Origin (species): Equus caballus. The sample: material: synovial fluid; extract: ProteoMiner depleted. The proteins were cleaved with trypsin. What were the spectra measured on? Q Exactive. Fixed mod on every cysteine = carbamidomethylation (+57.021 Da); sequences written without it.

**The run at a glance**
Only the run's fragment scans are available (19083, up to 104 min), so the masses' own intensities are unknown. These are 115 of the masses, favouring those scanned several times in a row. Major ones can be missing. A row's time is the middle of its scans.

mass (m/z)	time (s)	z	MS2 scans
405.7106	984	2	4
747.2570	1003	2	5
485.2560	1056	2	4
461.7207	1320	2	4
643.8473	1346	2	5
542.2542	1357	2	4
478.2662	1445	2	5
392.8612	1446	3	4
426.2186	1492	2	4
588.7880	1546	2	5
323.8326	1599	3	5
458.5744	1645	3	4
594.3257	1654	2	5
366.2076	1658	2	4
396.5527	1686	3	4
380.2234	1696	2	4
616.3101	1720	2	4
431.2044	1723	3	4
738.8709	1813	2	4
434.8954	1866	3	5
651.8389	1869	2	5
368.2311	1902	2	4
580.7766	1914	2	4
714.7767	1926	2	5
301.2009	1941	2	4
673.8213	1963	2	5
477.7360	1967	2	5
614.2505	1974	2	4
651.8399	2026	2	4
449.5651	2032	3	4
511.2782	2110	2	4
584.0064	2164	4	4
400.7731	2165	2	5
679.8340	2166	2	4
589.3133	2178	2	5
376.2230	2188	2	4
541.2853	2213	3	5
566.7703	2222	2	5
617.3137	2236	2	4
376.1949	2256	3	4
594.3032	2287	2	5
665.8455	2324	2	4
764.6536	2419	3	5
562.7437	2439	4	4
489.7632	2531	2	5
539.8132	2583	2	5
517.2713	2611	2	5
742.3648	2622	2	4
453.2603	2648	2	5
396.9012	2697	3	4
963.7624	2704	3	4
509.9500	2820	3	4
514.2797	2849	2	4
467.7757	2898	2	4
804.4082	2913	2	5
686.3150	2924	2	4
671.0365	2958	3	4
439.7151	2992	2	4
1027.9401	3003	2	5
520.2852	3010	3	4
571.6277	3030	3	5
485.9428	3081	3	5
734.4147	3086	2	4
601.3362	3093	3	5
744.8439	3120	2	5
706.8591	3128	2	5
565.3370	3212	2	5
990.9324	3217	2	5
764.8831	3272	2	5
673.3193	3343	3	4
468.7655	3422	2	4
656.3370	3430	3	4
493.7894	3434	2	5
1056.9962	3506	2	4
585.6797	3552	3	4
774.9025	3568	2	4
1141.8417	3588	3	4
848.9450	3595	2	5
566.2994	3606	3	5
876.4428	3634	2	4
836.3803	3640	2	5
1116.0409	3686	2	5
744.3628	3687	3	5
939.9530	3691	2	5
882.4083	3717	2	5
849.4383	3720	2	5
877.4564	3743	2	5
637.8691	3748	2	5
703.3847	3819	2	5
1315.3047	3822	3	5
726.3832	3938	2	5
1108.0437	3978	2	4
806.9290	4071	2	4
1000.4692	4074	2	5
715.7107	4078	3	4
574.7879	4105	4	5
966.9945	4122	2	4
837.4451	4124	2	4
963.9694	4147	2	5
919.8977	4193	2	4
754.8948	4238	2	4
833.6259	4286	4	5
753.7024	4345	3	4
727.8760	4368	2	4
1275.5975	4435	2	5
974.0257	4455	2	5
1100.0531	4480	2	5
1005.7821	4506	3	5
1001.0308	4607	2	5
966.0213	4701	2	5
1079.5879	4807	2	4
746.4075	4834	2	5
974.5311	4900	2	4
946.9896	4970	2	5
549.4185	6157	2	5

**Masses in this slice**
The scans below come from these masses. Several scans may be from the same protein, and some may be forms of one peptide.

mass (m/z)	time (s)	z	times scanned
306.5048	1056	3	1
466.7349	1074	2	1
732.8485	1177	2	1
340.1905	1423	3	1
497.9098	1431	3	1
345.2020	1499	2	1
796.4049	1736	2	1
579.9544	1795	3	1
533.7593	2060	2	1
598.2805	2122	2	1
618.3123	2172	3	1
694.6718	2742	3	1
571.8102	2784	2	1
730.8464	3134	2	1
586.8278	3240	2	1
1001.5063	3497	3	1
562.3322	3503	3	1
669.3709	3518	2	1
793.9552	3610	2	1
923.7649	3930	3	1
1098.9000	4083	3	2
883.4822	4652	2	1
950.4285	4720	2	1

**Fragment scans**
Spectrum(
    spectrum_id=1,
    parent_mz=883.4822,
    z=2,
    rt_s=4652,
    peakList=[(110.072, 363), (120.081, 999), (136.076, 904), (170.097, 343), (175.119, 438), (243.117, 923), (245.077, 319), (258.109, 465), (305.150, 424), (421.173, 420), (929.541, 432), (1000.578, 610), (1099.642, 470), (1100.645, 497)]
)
Peak identities: imm F 120.081, imm Y 136.076, y9 1000.578, y10 M+1 1100.645, y10 1099.642, b2 258.109, y1 175.119, y8 929.541, b3 421.173
Assignment: QEYFVVAATLQDIIR
Estimated probability: 90%
Source protein: Alpha-1,4 glucan phosphorylase (PYGB, F6ZD04)

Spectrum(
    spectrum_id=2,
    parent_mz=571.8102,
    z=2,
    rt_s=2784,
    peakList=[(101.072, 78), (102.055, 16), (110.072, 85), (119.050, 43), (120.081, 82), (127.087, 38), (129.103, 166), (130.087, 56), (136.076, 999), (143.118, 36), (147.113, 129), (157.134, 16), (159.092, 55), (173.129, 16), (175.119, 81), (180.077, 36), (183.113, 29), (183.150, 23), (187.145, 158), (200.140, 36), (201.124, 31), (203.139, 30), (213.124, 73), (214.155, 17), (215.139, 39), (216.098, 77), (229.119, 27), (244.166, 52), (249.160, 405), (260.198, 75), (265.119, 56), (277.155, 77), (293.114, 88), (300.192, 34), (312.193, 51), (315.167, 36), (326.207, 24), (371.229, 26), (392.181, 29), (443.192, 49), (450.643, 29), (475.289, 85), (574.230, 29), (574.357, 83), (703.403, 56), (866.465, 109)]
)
Peak identities: imm Y 136.076, a2 249.160, y1-18 129.103, y1 147.113, y7 866.465, internal-YE 293.114, y4 475.289, y5 574.357, imm Q 101.072, b2 277.155, internal-SQ 216.098, y2 260.198, internal-YE-28 265.119, y6 703.403, y1-17 130.087, internal-VSQ 315.167, internal-EV-28 201.124, internal-YEV 392.181, internal-EV 229.119, y3-17 371.229, imm E 102.055
Assignment: YLYEVSQLK
Estimated probability: 99%
Source protein: Cytosolic non-specific dipeptidase (CNDP2, F7B5P1)

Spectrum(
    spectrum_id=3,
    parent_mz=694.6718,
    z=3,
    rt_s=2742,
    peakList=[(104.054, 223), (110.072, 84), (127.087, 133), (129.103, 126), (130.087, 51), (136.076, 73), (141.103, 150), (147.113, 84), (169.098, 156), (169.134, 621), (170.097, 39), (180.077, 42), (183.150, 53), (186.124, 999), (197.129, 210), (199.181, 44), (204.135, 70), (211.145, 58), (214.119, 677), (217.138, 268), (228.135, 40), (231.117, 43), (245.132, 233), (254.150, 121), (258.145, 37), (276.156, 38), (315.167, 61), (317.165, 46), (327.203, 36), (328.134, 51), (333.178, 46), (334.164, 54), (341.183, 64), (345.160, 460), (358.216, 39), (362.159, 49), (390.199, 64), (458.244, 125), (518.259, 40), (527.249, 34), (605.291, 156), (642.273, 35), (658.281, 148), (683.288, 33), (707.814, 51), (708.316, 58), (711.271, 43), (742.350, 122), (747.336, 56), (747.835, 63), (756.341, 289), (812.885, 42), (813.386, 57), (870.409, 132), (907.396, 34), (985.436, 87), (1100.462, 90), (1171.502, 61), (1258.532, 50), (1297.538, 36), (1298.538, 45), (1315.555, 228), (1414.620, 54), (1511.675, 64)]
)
Peak identities: a2 186.124, b2 214.119, internal-PV-28 169.134, b3 345.160, y15^2 756.341, internal-ML-28 217.138, internal-ML 245.132, y13 1315.555, imm M 104.054, internal-PV 197.129, y5 605.291, y13^2 658.281, y8 870.409, y1-18 129.103, b4 458.244, y6 742.350, internal-PVG 254.150, y10 1100.462, y9 985.436, y1 147.113, imm H 110.072, y3 390.199, internal-PVGS 341.183, y15 1511.675, y15-17^2 747.835, internal-VGSA 315.167, y11 1171.502, internal-LP 211.145, y14^2 M+1 708.316, y7 813.386, y15-18^2 747.336, y14 1414.620, internal-LP-28 183.150, y1-17 130.087, b3-17 328.134, y14^2 707.814, y12 1258.532, a3 317.165, y13-17 1298.538, internal-VM 231.117, y16^2 812.885, y4 518.259, internal-MLL 358.216, y2 276.156, y2-18 258.145, y13-18 1297.538, internal-PVGSAD 527.249
Assignment: NVMLLPVGSADDGAHSQNEK
Estimated probability: 99%
Source protein: Cytosolic non-specific dipeptidase (CNDP2, F7B5P1)

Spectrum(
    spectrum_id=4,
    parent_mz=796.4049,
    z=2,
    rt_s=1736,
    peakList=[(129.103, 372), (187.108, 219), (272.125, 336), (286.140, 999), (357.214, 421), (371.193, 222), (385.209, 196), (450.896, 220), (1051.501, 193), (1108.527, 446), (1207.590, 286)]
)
Peak identities: b3 286.140, y12 1108.527, a4 357.214, y1-18 129.103, internal-GDV 272.125, y13 1207.590, internal-GDVV 371.193, y2-17 187.108, b4 385.209, y11 1051.501
Assignment: IGDVVGSSGATQQTSGK
Estimated probability: 90%
Source protein: Phospholipase A-2-activating protein (PLAA, F7CG24)

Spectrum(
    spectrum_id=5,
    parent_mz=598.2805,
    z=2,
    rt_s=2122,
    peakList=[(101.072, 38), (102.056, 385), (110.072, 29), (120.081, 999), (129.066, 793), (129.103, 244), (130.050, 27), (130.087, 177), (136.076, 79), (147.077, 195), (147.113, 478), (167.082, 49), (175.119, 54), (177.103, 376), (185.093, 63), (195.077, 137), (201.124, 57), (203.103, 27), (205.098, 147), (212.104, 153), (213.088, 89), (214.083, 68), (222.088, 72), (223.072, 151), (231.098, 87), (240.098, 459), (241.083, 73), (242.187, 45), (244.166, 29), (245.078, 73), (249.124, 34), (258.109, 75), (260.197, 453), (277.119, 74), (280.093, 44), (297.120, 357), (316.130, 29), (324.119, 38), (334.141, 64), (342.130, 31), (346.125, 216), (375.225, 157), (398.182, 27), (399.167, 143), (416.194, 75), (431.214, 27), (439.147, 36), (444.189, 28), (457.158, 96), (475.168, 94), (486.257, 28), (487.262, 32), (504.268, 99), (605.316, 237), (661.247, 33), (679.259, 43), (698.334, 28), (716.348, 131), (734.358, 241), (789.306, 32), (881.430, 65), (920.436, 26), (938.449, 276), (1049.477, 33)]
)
Peak identities: imm F 120.081, y1 147.113, b2-18 240.098, y2 260.197, a1 102.056, internal-GF-28 177.103, b3-18 297.120, y8 938.449, y1-18 129.103, y6 734.358, y5 605.316, internal-TED 346.125, y1-17 130.087, y3 375.225, internal-GF 205.098, y6-18 716.348, y4 504.268, internal-ETED 475.168, internal-ET-18 213.088, internal-ET 231.098, b2 258.109, internal-FE 277.119, internal-ED 245.078, b2-17 241.083, y7 881.430, internal-GFE 334.141, y2-18 242.187, imm Q 101.072, internal-FE-28 249.124, y9-17 1049.477, internal-GFE-18 316.130, b4-18 444.189, y4-18 486.257, internal-ET-28 203.103, y8-18 920.436
Assignment: EQGFETEDIK
Estimated probability: 99%
Source protein: Adenosine kinase (A0A9R1SKR4)

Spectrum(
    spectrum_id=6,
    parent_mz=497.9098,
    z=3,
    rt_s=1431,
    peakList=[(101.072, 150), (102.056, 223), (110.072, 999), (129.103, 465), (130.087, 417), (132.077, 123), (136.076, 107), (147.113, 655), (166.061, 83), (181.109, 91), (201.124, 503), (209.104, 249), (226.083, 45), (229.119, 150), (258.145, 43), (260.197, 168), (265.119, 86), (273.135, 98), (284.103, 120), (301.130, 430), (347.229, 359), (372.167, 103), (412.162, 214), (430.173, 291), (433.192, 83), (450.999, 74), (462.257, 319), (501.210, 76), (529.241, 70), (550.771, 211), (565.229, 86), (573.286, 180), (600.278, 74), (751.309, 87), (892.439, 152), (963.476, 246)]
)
Peak identities: imm H 110.072, y1 147.113, a2 201.124, y1-18 129.103, internal-YH 301.130, y1-17 130.087, y3 347.229, y4 462.257, internal-EYH 430.173, internal-HA 209.104, y10 963.476, imm E 102.056, internal-EYH-18 412.162, y11^2 550.771, y5-17 573.286, y2 260.197, y9 892.439, b2 229.119, imm Q 101.072, imm Y 136.076, internal-YHA 372.167, internal-YH-28 273.135, internal-HA-28 181.109, internal-EYHA 501.210, b5 600.278, b4 529.241
Assignment: VEYHAGGSTQN(deam)SIK
Estimated probability: 98%
Source protein: Adenosine kinase (A0A9R1SKR4)

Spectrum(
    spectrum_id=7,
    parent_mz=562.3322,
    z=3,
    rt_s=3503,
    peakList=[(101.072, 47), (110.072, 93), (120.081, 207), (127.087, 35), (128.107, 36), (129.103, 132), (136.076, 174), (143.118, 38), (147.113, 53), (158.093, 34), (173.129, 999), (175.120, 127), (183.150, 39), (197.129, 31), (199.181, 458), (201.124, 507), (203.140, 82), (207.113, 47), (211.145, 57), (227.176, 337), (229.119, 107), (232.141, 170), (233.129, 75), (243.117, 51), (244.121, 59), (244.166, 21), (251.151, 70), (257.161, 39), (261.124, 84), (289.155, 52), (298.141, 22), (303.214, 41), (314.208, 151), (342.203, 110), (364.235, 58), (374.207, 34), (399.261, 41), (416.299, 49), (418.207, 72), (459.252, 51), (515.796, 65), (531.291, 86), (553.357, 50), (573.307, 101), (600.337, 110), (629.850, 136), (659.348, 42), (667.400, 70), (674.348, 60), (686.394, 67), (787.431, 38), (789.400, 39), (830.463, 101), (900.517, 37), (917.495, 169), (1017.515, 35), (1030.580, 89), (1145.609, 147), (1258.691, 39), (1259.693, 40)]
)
Peak identities: a2 173.129, b2 201.124, internal-LI-28 199.181, internal-LI 227.176, imm Y 136.076, y7 917.495, b3 314.208, y9 1145.609, y10^2 629.850, y1-18 129.103, internal-LLD 342.203, internal-LD 229.119, y6 830.463, y9^2 573.307, imm H 110.072, y8 1030.580, internal-HL 251.151, y5 667.400, y11^2 686.394, y8^2 515.796, y1 147.113, y7^2 459.252, y4 553.357, y3 416.299, y2 303.214, y10 M+1 1259.693, y10 1258.691
Assignment: SLILLDLSYNHLRK
Estimated probability: 99%
Source protein: Fibromodulin (FMOD, A2Q126)

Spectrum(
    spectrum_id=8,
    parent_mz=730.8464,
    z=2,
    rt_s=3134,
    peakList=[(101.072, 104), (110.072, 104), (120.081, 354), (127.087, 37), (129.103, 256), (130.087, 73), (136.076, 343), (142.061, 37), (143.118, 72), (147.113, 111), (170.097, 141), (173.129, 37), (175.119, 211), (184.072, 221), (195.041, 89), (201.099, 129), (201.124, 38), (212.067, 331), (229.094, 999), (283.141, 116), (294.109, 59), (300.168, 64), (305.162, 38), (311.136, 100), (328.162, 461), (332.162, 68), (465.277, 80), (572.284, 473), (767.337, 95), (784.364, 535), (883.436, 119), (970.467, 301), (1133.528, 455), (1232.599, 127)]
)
Peak identities: b2 229.094, y6 784.364, y4 572.284, b3 328.162, y9 1133.528, imm F 120.081, imm Y 136.076, b2-17 212.067, y8 970.467, y1 175.119, a2 201.099, y10 1232.599, y7 883.436, b3-17 311.136, y6-17 767.337, a3 300.168, y2-17 305.162
Assignment: NNVYSVPDSYFR
Estimated probability: 99%
Source protein: Fibromodulin (FMOD, A2Q126)

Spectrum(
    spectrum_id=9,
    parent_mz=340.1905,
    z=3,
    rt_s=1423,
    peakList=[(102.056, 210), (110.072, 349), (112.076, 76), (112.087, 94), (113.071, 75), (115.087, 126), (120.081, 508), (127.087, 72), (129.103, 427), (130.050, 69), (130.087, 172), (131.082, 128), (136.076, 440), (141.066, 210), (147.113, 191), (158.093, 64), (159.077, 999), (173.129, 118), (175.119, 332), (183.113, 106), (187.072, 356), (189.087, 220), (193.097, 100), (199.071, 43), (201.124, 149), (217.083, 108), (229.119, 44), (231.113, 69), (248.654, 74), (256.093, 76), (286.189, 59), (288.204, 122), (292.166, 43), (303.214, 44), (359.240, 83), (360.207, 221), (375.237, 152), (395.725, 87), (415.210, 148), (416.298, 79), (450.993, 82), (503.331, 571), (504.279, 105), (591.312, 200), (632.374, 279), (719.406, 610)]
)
Peak identities: y6 719.406, y4 503.331, y1-18 129.103, y5 632.374, y6^2 360.207, imm E 102.056, y1 147.113, y1-17 130.087, a2 201.124, imm R-17 112.087, y7^2 395.725, y3 416.298, y2-17 286.189, y2 303.214, b2 229.119
Assignment: LDASESLRK
Estimated probability: 99%
Source protein: Clathrin heavy chain (CLTC, A0A3Q2GYQ4)

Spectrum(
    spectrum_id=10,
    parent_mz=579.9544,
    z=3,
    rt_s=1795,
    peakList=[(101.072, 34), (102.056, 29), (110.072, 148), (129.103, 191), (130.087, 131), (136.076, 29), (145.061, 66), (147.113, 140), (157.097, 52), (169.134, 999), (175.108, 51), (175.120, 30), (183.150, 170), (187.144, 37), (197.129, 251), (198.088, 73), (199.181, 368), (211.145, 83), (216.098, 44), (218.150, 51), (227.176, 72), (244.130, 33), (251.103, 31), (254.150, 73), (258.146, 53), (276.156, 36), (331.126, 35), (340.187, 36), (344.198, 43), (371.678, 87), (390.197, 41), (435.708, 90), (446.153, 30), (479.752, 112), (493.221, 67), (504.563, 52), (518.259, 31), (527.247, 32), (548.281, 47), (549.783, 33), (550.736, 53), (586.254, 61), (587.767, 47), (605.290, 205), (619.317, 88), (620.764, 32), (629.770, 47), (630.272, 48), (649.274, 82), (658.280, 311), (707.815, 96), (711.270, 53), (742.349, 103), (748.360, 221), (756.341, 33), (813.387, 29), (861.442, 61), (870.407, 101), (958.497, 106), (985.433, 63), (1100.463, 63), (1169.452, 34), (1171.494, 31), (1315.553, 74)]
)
Relative to scan 3, this peptide measures about 344.15 Da lighter. Recurring here: that scan's y8, y9, y10, y11, y13, y13^2, y14^2 and y15^2.
Peak identities: internal-PV-28 169.134, a2 199.181, y13^2 658.280, internal-PV 197.129, y5 605.290, y1-18 129.103, internal-LP-28 183.150, imm H 110.072, y1 147.113, y1-17 130.087, y6 742.349, y8 870.407, y14^2 707.815, y8^2 435.708, y6^2 371.678, internal-LP 211.145, y13-18^2 649.274, y13 1315.553, internal-PVG 254.150, internal-SQ-18 198.088, b2 227.176, y9^2 493.221, internal-GS 145.061, y9 985.433, y10 1100.463, y11^2 586.254, y2-18 258.146, y10^2 550.736, internal-VG 157.097, y15^3 504.563, y12^2 M+1 630.272, y12^2 629.770, internal-SQ 216.098, y3 390.197, y2 276.156, internal-GSAD 331.126, imm Q 101.072, y15^2 756.341, internal-VGS 244.130, y12-18^2 620.764, internal-PVGSAD 527.247, y11 1171.494, y4 518.259, y7 813.387, imm E 102.056
Assignment: LLPVGSADDGAHSQNEK
Estimated probability: 99%
Source protein: Cytosolic non-specific dipeptidase (CNDP2, F7B5P1)

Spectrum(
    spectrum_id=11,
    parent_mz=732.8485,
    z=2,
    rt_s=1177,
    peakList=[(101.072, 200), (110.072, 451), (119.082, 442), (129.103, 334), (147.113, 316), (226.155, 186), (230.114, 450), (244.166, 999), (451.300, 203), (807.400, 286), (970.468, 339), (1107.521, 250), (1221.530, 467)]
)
Peak identities: y2 244.166, b9 1221.530, imm H 110.072, b2 230.114, y7 970.468, y1-18 129.103, y1 147.113, y6 807.400, y8 1107.521, imm Q 101.072, y2-18 226.155
Assignment: TQQHYYERDPK
Estimated probability: 99%
Source protein: Alpha-1,4 glucan phosphorylase (PYGB, F6ZD04)

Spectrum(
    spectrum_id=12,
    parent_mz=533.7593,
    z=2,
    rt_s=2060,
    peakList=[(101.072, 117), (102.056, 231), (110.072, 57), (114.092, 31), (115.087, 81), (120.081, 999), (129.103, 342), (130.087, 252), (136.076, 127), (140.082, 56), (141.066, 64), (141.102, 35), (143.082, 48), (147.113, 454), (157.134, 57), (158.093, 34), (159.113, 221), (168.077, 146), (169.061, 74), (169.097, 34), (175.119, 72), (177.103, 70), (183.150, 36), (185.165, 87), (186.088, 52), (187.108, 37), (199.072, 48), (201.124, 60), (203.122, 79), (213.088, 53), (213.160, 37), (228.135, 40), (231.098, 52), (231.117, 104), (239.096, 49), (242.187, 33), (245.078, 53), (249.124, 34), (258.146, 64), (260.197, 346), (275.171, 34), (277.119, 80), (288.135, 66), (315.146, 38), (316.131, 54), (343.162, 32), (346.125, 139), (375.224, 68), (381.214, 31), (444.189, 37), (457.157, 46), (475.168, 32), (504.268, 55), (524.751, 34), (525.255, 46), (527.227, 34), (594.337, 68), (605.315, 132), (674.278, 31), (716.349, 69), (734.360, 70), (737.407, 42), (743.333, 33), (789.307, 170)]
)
Relative to scan 5, this peptide measures about 129.04 Da lighter. The peaks in common include scan 5's y1, y2, y3, y4, y5 and y6.
Peak identities: imm F 120.081, y1 147.113, y2 260.197, y1-18 129.103, y1-17 130.087, imm E 102.056, b7-18 789.307, b2-18 168.077, internal-TED 346.125, y5 605.315, a1 101.072, internal-FE 277.119, b2-17 169.061, y6 734.360, y6-18 716.349, y3 375.224, y4 504.268, b3-17 316.131, internal-ET-18 213.088, internal-ED 245.078, internal-ET 231.098, b2 186.088, b3-18 315.146, b4-18 444.189, a2 158.093, parent-18^2 524.751, internal-FE-28 249.124, y2-18 242.187, internal-ETED 475.168, b6-18 674.278
Assignment: QGFETEDIK
Estimated probability: 99%
Source protein: Adenosine kinase (A0A9R1SKR4)

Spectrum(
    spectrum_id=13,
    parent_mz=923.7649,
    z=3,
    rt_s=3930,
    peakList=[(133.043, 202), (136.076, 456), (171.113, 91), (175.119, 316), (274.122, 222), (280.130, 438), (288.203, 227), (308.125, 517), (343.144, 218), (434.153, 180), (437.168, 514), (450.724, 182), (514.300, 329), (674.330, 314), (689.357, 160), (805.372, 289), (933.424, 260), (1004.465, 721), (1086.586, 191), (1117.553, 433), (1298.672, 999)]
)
Peak identities: y8 1004.465, imm Y 136.076, y9 1117.553, y4 514.300, y1 175.119, y5 674.330, y6 805.372, y7 933.424, y2 288.203, b2 274.122, imm C(cam) 133.043, b3 434.153, internal-IG 171.113
Assignment: ICCIGAGYVGGPTCSVIAQMCPEIR
Estimated probability: 90%
Source protein: UDP-glucose 6-dehydrogenase (UGDH, A0A3Q2HZR9)

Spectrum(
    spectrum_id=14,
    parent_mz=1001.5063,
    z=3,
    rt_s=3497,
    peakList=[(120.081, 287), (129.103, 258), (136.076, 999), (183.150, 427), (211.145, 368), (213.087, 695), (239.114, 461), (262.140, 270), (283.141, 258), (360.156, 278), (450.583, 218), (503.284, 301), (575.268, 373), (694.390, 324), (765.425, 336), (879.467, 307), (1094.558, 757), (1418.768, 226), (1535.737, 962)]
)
Peak identities: imm Y 136.076, y14 1535.737, b10 1094.558, internal-PD 213.087, b2 239.114, internal-PL-28 183.150, internal-PL 211.145, b7 765.425, b6 694.390, b8 879.467, y4 503.284, imm F 120.081, internal-PDF 360.156, y2 262.140, y1-18 129.103
Assignment: THTLQLANTNPLYPDFSTSANNVQIDK
Estimated probability: 90%
Source protein: N-acetylgalactosamine kinase (GALK2, A0A9L0S2F7)

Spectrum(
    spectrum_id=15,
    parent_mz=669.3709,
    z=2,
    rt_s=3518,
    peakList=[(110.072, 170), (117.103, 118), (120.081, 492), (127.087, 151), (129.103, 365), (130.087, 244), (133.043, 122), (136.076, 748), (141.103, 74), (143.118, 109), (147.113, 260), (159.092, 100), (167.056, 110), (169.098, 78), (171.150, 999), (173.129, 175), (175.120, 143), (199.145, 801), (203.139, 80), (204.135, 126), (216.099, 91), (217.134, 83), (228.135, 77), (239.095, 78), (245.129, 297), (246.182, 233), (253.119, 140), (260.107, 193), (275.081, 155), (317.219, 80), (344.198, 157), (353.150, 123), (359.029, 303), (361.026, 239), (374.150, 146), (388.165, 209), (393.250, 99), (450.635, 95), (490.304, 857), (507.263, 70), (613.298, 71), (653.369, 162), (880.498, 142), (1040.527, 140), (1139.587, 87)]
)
Peak identities: a2 171.150, y4 490.304, b2 199.145, imm Y 136.076, imm F 120.081, y1-18 129.103, internal-PF 245.129, y1 147.113, y1-17 130.087, y2 246.182, internal-CNL 388.165, internal-VC 260.107, y5 653.369, internal-PFV 344.198, internal-CN 275.081, internal-VCN 374.150, y7 880.498, y8 1040.527, imm C(cam) 133.043, y3 393.250, y9 1139.587, internal-PF-28 217.134, internal-NL 228.135, internal-YPFV 507.263
Assignment: VVVCNLYPFVK
Estimated probability: 99%
Source protein: Bifunctional purine biosynthesis protein ATIC (ATIC, F7C555)

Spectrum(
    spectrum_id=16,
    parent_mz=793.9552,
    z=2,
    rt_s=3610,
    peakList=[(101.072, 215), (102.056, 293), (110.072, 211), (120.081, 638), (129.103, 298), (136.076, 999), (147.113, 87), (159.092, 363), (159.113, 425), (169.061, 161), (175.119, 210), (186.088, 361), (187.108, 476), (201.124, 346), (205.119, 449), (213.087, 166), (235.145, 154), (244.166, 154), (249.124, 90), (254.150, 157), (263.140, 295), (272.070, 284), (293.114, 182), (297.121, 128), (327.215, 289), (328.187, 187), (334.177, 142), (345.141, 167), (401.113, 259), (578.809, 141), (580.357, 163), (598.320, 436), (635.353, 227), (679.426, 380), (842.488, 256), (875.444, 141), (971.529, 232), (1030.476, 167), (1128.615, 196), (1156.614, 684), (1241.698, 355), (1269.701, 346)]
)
Peak identities: imm Y 136.076, b11 1156.614, y2-18 187.108, y2 205.119, b7 679.426, a12 1241.698, b12 1269.701, imm E 102.056, b3 327.215, b8 842.488, b9 971.529, b12^2 635.353, imm Q 101.072, a11 1128.615, b6 580.357, internal-PGV 254.150, b11^2 578.809
Assignment: GLRPGVVYEGQLISV
Estimated probability: 99%
Source protein: Fibronectin (FN1, Q28377)

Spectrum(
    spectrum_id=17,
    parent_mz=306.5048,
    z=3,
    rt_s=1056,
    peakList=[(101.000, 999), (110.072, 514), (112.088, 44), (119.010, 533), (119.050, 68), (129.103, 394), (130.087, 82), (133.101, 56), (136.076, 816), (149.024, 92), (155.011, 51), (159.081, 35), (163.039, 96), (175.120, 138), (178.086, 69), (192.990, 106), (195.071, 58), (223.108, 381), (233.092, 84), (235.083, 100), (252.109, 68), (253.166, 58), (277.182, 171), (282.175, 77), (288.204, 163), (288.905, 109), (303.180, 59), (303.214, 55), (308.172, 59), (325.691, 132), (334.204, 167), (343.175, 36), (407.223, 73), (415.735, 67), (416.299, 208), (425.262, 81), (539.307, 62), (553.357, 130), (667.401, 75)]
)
Against scan 7, the neutral mass is about 767.48 Da lighter. Recurring here: scan 7's y2, y3, y4 and y5.
Peak identities: imm Y 136.076, imm H 110.072, y1-18 129.103, a2 223.108, y3 416.299, y4^2 277.182, y5^2 334.204, y5-17^2 325.691, y4 553.357, b2-18 233.092, y1-17 130.087, y5 667.401, y6-17^2 407.223, internal-NH 252.109, y6^2 415.735, y2 303.214, imm R-17 112.088
Assignment: SYNHLRK
Estimated probability: 99%
Source protein: Fibromodulin (FMOD, A2Q126)

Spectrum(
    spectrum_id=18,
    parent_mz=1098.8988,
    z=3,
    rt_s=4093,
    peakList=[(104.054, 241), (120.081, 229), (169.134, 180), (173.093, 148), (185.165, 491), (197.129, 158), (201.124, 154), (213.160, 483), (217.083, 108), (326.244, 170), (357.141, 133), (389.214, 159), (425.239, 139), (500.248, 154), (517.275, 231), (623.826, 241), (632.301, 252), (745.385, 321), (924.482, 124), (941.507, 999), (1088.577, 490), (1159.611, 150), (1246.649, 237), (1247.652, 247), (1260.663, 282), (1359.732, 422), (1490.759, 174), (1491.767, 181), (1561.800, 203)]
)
Peak identities: y8 941.507, a2 185.165, y9 1088.577, b2 213.160, b12 1359.732, y6 745.385, y11 1260.663, y5 632.301, b11 M+1 1247.652, b11^2 623.826, imm M 104.054, b11 1246.649, y4 517.275, imm F 120.081, b14 1561.800, b13 M+1 1491.767, internal-PV-28 169.134, b13 1490.759, b3 326.244, y3 389.214, internal-PV 197.129, y4-17 500.248, internal-VT 201.124, y10 1159.611, internal-AT 173.093, internal-PVLD 425.239, y8-17 924.482, internal-DT 217.083
Assignment: IVIFTQGRDDTIMATGSEVTAFPVLDQNQK
Estimated probability: 90%
Source protein: Adenosine kinase (A0A9R1SKR4)

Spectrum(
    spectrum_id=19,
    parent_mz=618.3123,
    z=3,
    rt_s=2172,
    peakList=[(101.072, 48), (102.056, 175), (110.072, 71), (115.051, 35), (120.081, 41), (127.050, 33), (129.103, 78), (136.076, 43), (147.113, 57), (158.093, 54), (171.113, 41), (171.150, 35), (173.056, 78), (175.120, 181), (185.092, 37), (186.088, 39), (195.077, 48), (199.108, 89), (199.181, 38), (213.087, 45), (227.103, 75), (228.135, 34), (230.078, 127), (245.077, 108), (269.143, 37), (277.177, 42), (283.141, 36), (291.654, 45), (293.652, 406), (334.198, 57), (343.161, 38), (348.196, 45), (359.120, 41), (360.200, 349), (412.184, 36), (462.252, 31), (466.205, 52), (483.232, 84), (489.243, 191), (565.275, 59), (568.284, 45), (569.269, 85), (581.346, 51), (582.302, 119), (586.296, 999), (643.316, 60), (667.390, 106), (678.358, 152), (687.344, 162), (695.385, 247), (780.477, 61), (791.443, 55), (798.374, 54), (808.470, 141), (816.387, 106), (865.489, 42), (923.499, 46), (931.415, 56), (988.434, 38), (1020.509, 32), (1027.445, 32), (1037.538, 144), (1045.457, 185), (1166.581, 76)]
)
Peak identities: y5 586.296, y5^2 293.652, y3 360.200, b6 695.385, y4 489.243, y10 1045.457, y1 175.120, imm E 102.056, y6 687.344, b6-17 678.358, b10 1037.538, b7 808.470, internal-GGD 230.078, b5 582.302, internal-DE 245.077, y7 816.387, a6 667.390, internal-TP 199.108, y5-17 569.269, b4 483.232, internal-GD 173.056, b11 1166.581, internal-PE 227.103, a7 780.477, b5-17 565.275, y8 931.415, b7-17 791.443, y7-18 798.374, y1-17 158.093, y8^2 466.205, internal-PDRVL 581.346, b2-17 195.077, imm Q 101.072, internal-PD 213.087, b5^2 291.654, y5-18 568.284, b6^2 348.196, b8 865.489, internal-IG 171.113, internal-GGDE 359.120, internal-GQ 186.088, internal-IGGD 343.161, y9 988.434, internal-PD-28 185.092, internal-PEGQ 412.184, b5-17^2 283.141, internal-GG 115.051, internal-IGG 228.135, y10-18 1027.445, b10-17 1020.509
Assignment: NPDRVLIGGDETPEGQR
Estimated probability: 99%
Source protein: UDP-glucose 6-dehydrogenase (UGDH, A0A3Q2HZR9)

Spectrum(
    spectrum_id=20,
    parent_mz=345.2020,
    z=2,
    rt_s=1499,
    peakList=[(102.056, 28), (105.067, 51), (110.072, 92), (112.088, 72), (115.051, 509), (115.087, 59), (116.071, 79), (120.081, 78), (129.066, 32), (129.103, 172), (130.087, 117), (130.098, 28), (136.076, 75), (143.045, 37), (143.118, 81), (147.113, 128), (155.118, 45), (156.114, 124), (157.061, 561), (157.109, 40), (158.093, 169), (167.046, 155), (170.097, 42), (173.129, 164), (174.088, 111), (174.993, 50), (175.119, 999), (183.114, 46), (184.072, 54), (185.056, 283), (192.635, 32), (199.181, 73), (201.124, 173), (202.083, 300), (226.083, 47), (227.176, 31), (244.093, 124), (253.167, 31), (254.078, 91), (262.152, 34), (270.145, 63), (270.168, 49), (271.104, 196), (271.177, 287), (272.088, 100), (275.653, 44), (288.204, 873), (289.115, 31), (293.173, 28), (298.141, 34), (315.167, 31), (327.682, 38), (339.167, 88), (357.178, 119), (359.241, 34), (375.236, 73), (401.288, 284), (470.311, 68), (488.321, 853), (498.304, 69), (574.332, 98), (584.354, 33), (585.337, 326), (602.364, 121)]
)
Peak identities: y1 175.119, y2 288.204, y4 488.321, b2 115.051, b3 202.083, y2-17 271.177, y3 401.288, b4-18 271.104, internal-SI 201.124, y1-17 158.093, internal-SI-28 173.129, a3 174.088, internal-IL-28 199.181, imm R-17 112.088, y4-18 470.311, b3-18 184.072, internal-SI-18 183.114, y1-18 157.109, internal-IL 227.176, b4 289.115
Assignment: GGSSILR
Estimated probability: 70%
Next best: none of these (prob. 30%)
Source protein: FH2 domain-containing protein 1 (FHDC1, F6Z5J0), if the peptide is right

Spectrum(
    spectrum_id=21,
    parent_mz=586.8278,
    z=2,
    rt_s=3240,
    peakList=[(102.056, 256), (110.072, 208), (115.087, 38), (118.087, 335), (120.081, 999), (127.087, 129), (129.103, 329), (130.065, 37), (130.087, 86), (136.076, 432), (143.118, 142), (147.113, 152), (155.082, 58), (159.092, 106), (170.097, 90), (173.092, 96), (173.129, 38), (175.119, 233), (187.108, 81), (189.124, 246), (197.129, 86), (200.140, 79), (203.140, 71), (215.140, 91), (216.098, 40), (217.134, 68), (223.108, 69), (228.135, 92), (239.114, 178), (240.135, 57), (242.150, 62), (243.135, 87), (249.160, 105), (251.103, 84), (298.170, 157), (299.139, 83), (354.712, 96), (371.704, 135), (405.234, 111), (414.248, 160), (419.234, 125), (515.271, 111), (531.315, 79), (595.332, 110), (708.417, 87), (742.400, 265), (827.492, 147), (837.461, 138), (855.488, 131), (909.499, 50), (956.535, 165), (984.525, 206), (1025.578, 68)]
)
Peak identities: imm F 120.081, y1 118.087, b6 742.400, imm E 102.056, y2 189.124, b8 984.525, a8 956.535, a7 827.492, b6^2 371.704, b7 855.488, b4 515.271, internal-PNRLN 595.332, internal-PNRLNL 708.417, y9 1025.578, a2 217.134
Assignment: FPNRLNLEAV
Estimated probability: 99%
Source protein: Galectin (A0A9L0RP68)

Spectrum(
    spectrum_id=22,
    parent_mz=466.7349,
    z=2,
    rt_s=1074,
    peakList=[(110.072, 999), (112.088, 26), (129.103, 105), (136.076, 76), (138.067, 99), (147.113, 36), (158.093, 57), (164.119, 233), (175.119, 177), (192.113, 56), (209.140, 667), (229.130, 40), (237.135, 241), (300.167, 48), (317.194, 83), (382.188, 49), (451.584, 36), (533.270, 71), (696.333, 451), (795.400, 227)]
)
Peak identities: imm H 110.072, a2 209.140, y6 696.333, b2 237.135, y7 795.400, y1 175.119, y3 317.194, imm Y 136.076, y5 533.270, y1-17 158.093, b3-18 382.188, y3-17 300.167, y2-17 229.130, imm R-17 112.088
Assignment: HVYSEAAR
Estimated probability: 99%
Source protein: N-acetylgalactosamine kinase (GALK2, A0A9L0S2F7)

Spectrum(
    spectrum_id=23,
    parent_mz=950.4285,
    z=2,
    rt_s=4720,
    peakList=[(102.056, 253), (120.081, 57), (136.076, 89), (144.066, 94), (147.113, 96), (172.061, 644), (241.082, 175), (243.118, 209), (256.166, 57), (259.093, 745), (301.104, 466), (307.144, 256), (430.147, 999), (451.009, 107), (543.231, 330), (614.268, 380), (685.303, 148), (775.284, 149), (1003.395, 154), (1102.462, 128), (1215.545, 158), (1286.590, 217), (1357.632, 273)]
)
Peak identities: no ion series assigned
Assignment: unassigned

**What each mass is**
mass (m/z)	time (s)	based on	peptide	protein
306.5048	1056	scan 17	SYNHLRK	FMOD
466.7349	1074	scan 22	HVYSEAAR	GALK2
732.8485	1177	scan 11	TQQHYYERDPK	PYGB
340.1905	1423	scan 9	LDASESLRK	CLTC
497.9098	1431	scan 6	VEYHAGGSTQN(deam)SIK	Adenosine kinase (A0A9R1SKR4)
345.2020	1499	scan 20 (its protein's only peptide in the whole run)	GGSSILR (uncertain)	FHDC1, if the peptide is right (rests on one peptide)
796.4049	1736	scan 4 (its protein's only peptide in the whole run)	IGDVVGSSGATQQTSGK	PLAA (rests on one peptide)
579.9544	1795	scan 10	LLPVGSADDGAHSQNEK	CNDP2
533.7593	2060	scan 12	QGFETEDIK	Adenosine kinase (A0A9R1SKR4)
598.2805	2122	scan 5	EQGFETEDIK	Adenosine kinase (A0A9R1SKR4)
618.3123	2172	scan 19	NPDRVLIGGDETPEGQR	UGDH
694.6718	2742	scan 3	NVMLLPVGSADDGAHSQNEK	CNDP2
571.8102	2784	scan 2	YLYEVSQLK	CNDP2
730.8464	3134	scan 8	NNVYSVPDSYFR	FMOD
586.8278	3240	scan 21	FPNRLNLEAV	Galectin (A0A9L0RP68)
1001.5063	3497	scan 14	THTLQLANTNPLYPDFSTSANNVQIDK	GALK2
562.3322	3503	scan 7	SLILLDLSYNHLRK	FMOD
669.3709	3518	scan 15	VVVCNLYPFVK	ATIC
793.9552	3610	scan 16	GLRPGVVYEGQLISV	FN1
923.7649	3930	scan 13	ICCIGAGYVGGPTCSVIAQMCPEIR	UGDH
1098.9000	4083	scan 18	IVIFTQGRDDTIMATGSEVTAFPVLDQNQK	Adenosine kinase (A0A9R1SKR4)
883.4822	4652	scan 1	QEYFVVAATLQDIIR	PYGB
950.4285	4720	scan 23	no label	-

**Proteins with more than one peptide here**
- Scans 1 and 11: 2 peptides of Alpha-1,4 glucan phosphorylase (PYGB, F6ZD04). These scans cover residues 71-81 and 296-310 of its 843 residues.
- Scans 2, 3 and 10: 3 peptides of Cytosolic non-specific dipeptidase (CNDP2, F7B5P1). These scans cover residues 431-450 and 466-474 of its 475 residues.
- Scans 5, 6, 12 and 18: 4 peptides of Adenosine kinase (A0A9R1SKR4). These scans cover residues 58-71, 233-242 and 261-290 of its 345 residues.
- Scans 7, 8 and 17: 3 peptides of Fibromodulin (FMOD, A2Q126). These scans cover residues 224-237 and 254-265 of its 376 residues.
- Scans 13 and 19: 2 peptides of UDP-glucose 6-dehydrogenase (UGDH, A0A3Q2HZR9). These scans cover residues 16-40 and 183-199 of its 503 residues.
- Scans 14 and 22: 2 peptides of N-acetylgalactosamine kinase (GALK2, A0A9L0S2F7). These scans cover residues 76-102 and 334-341 of its 458 residues.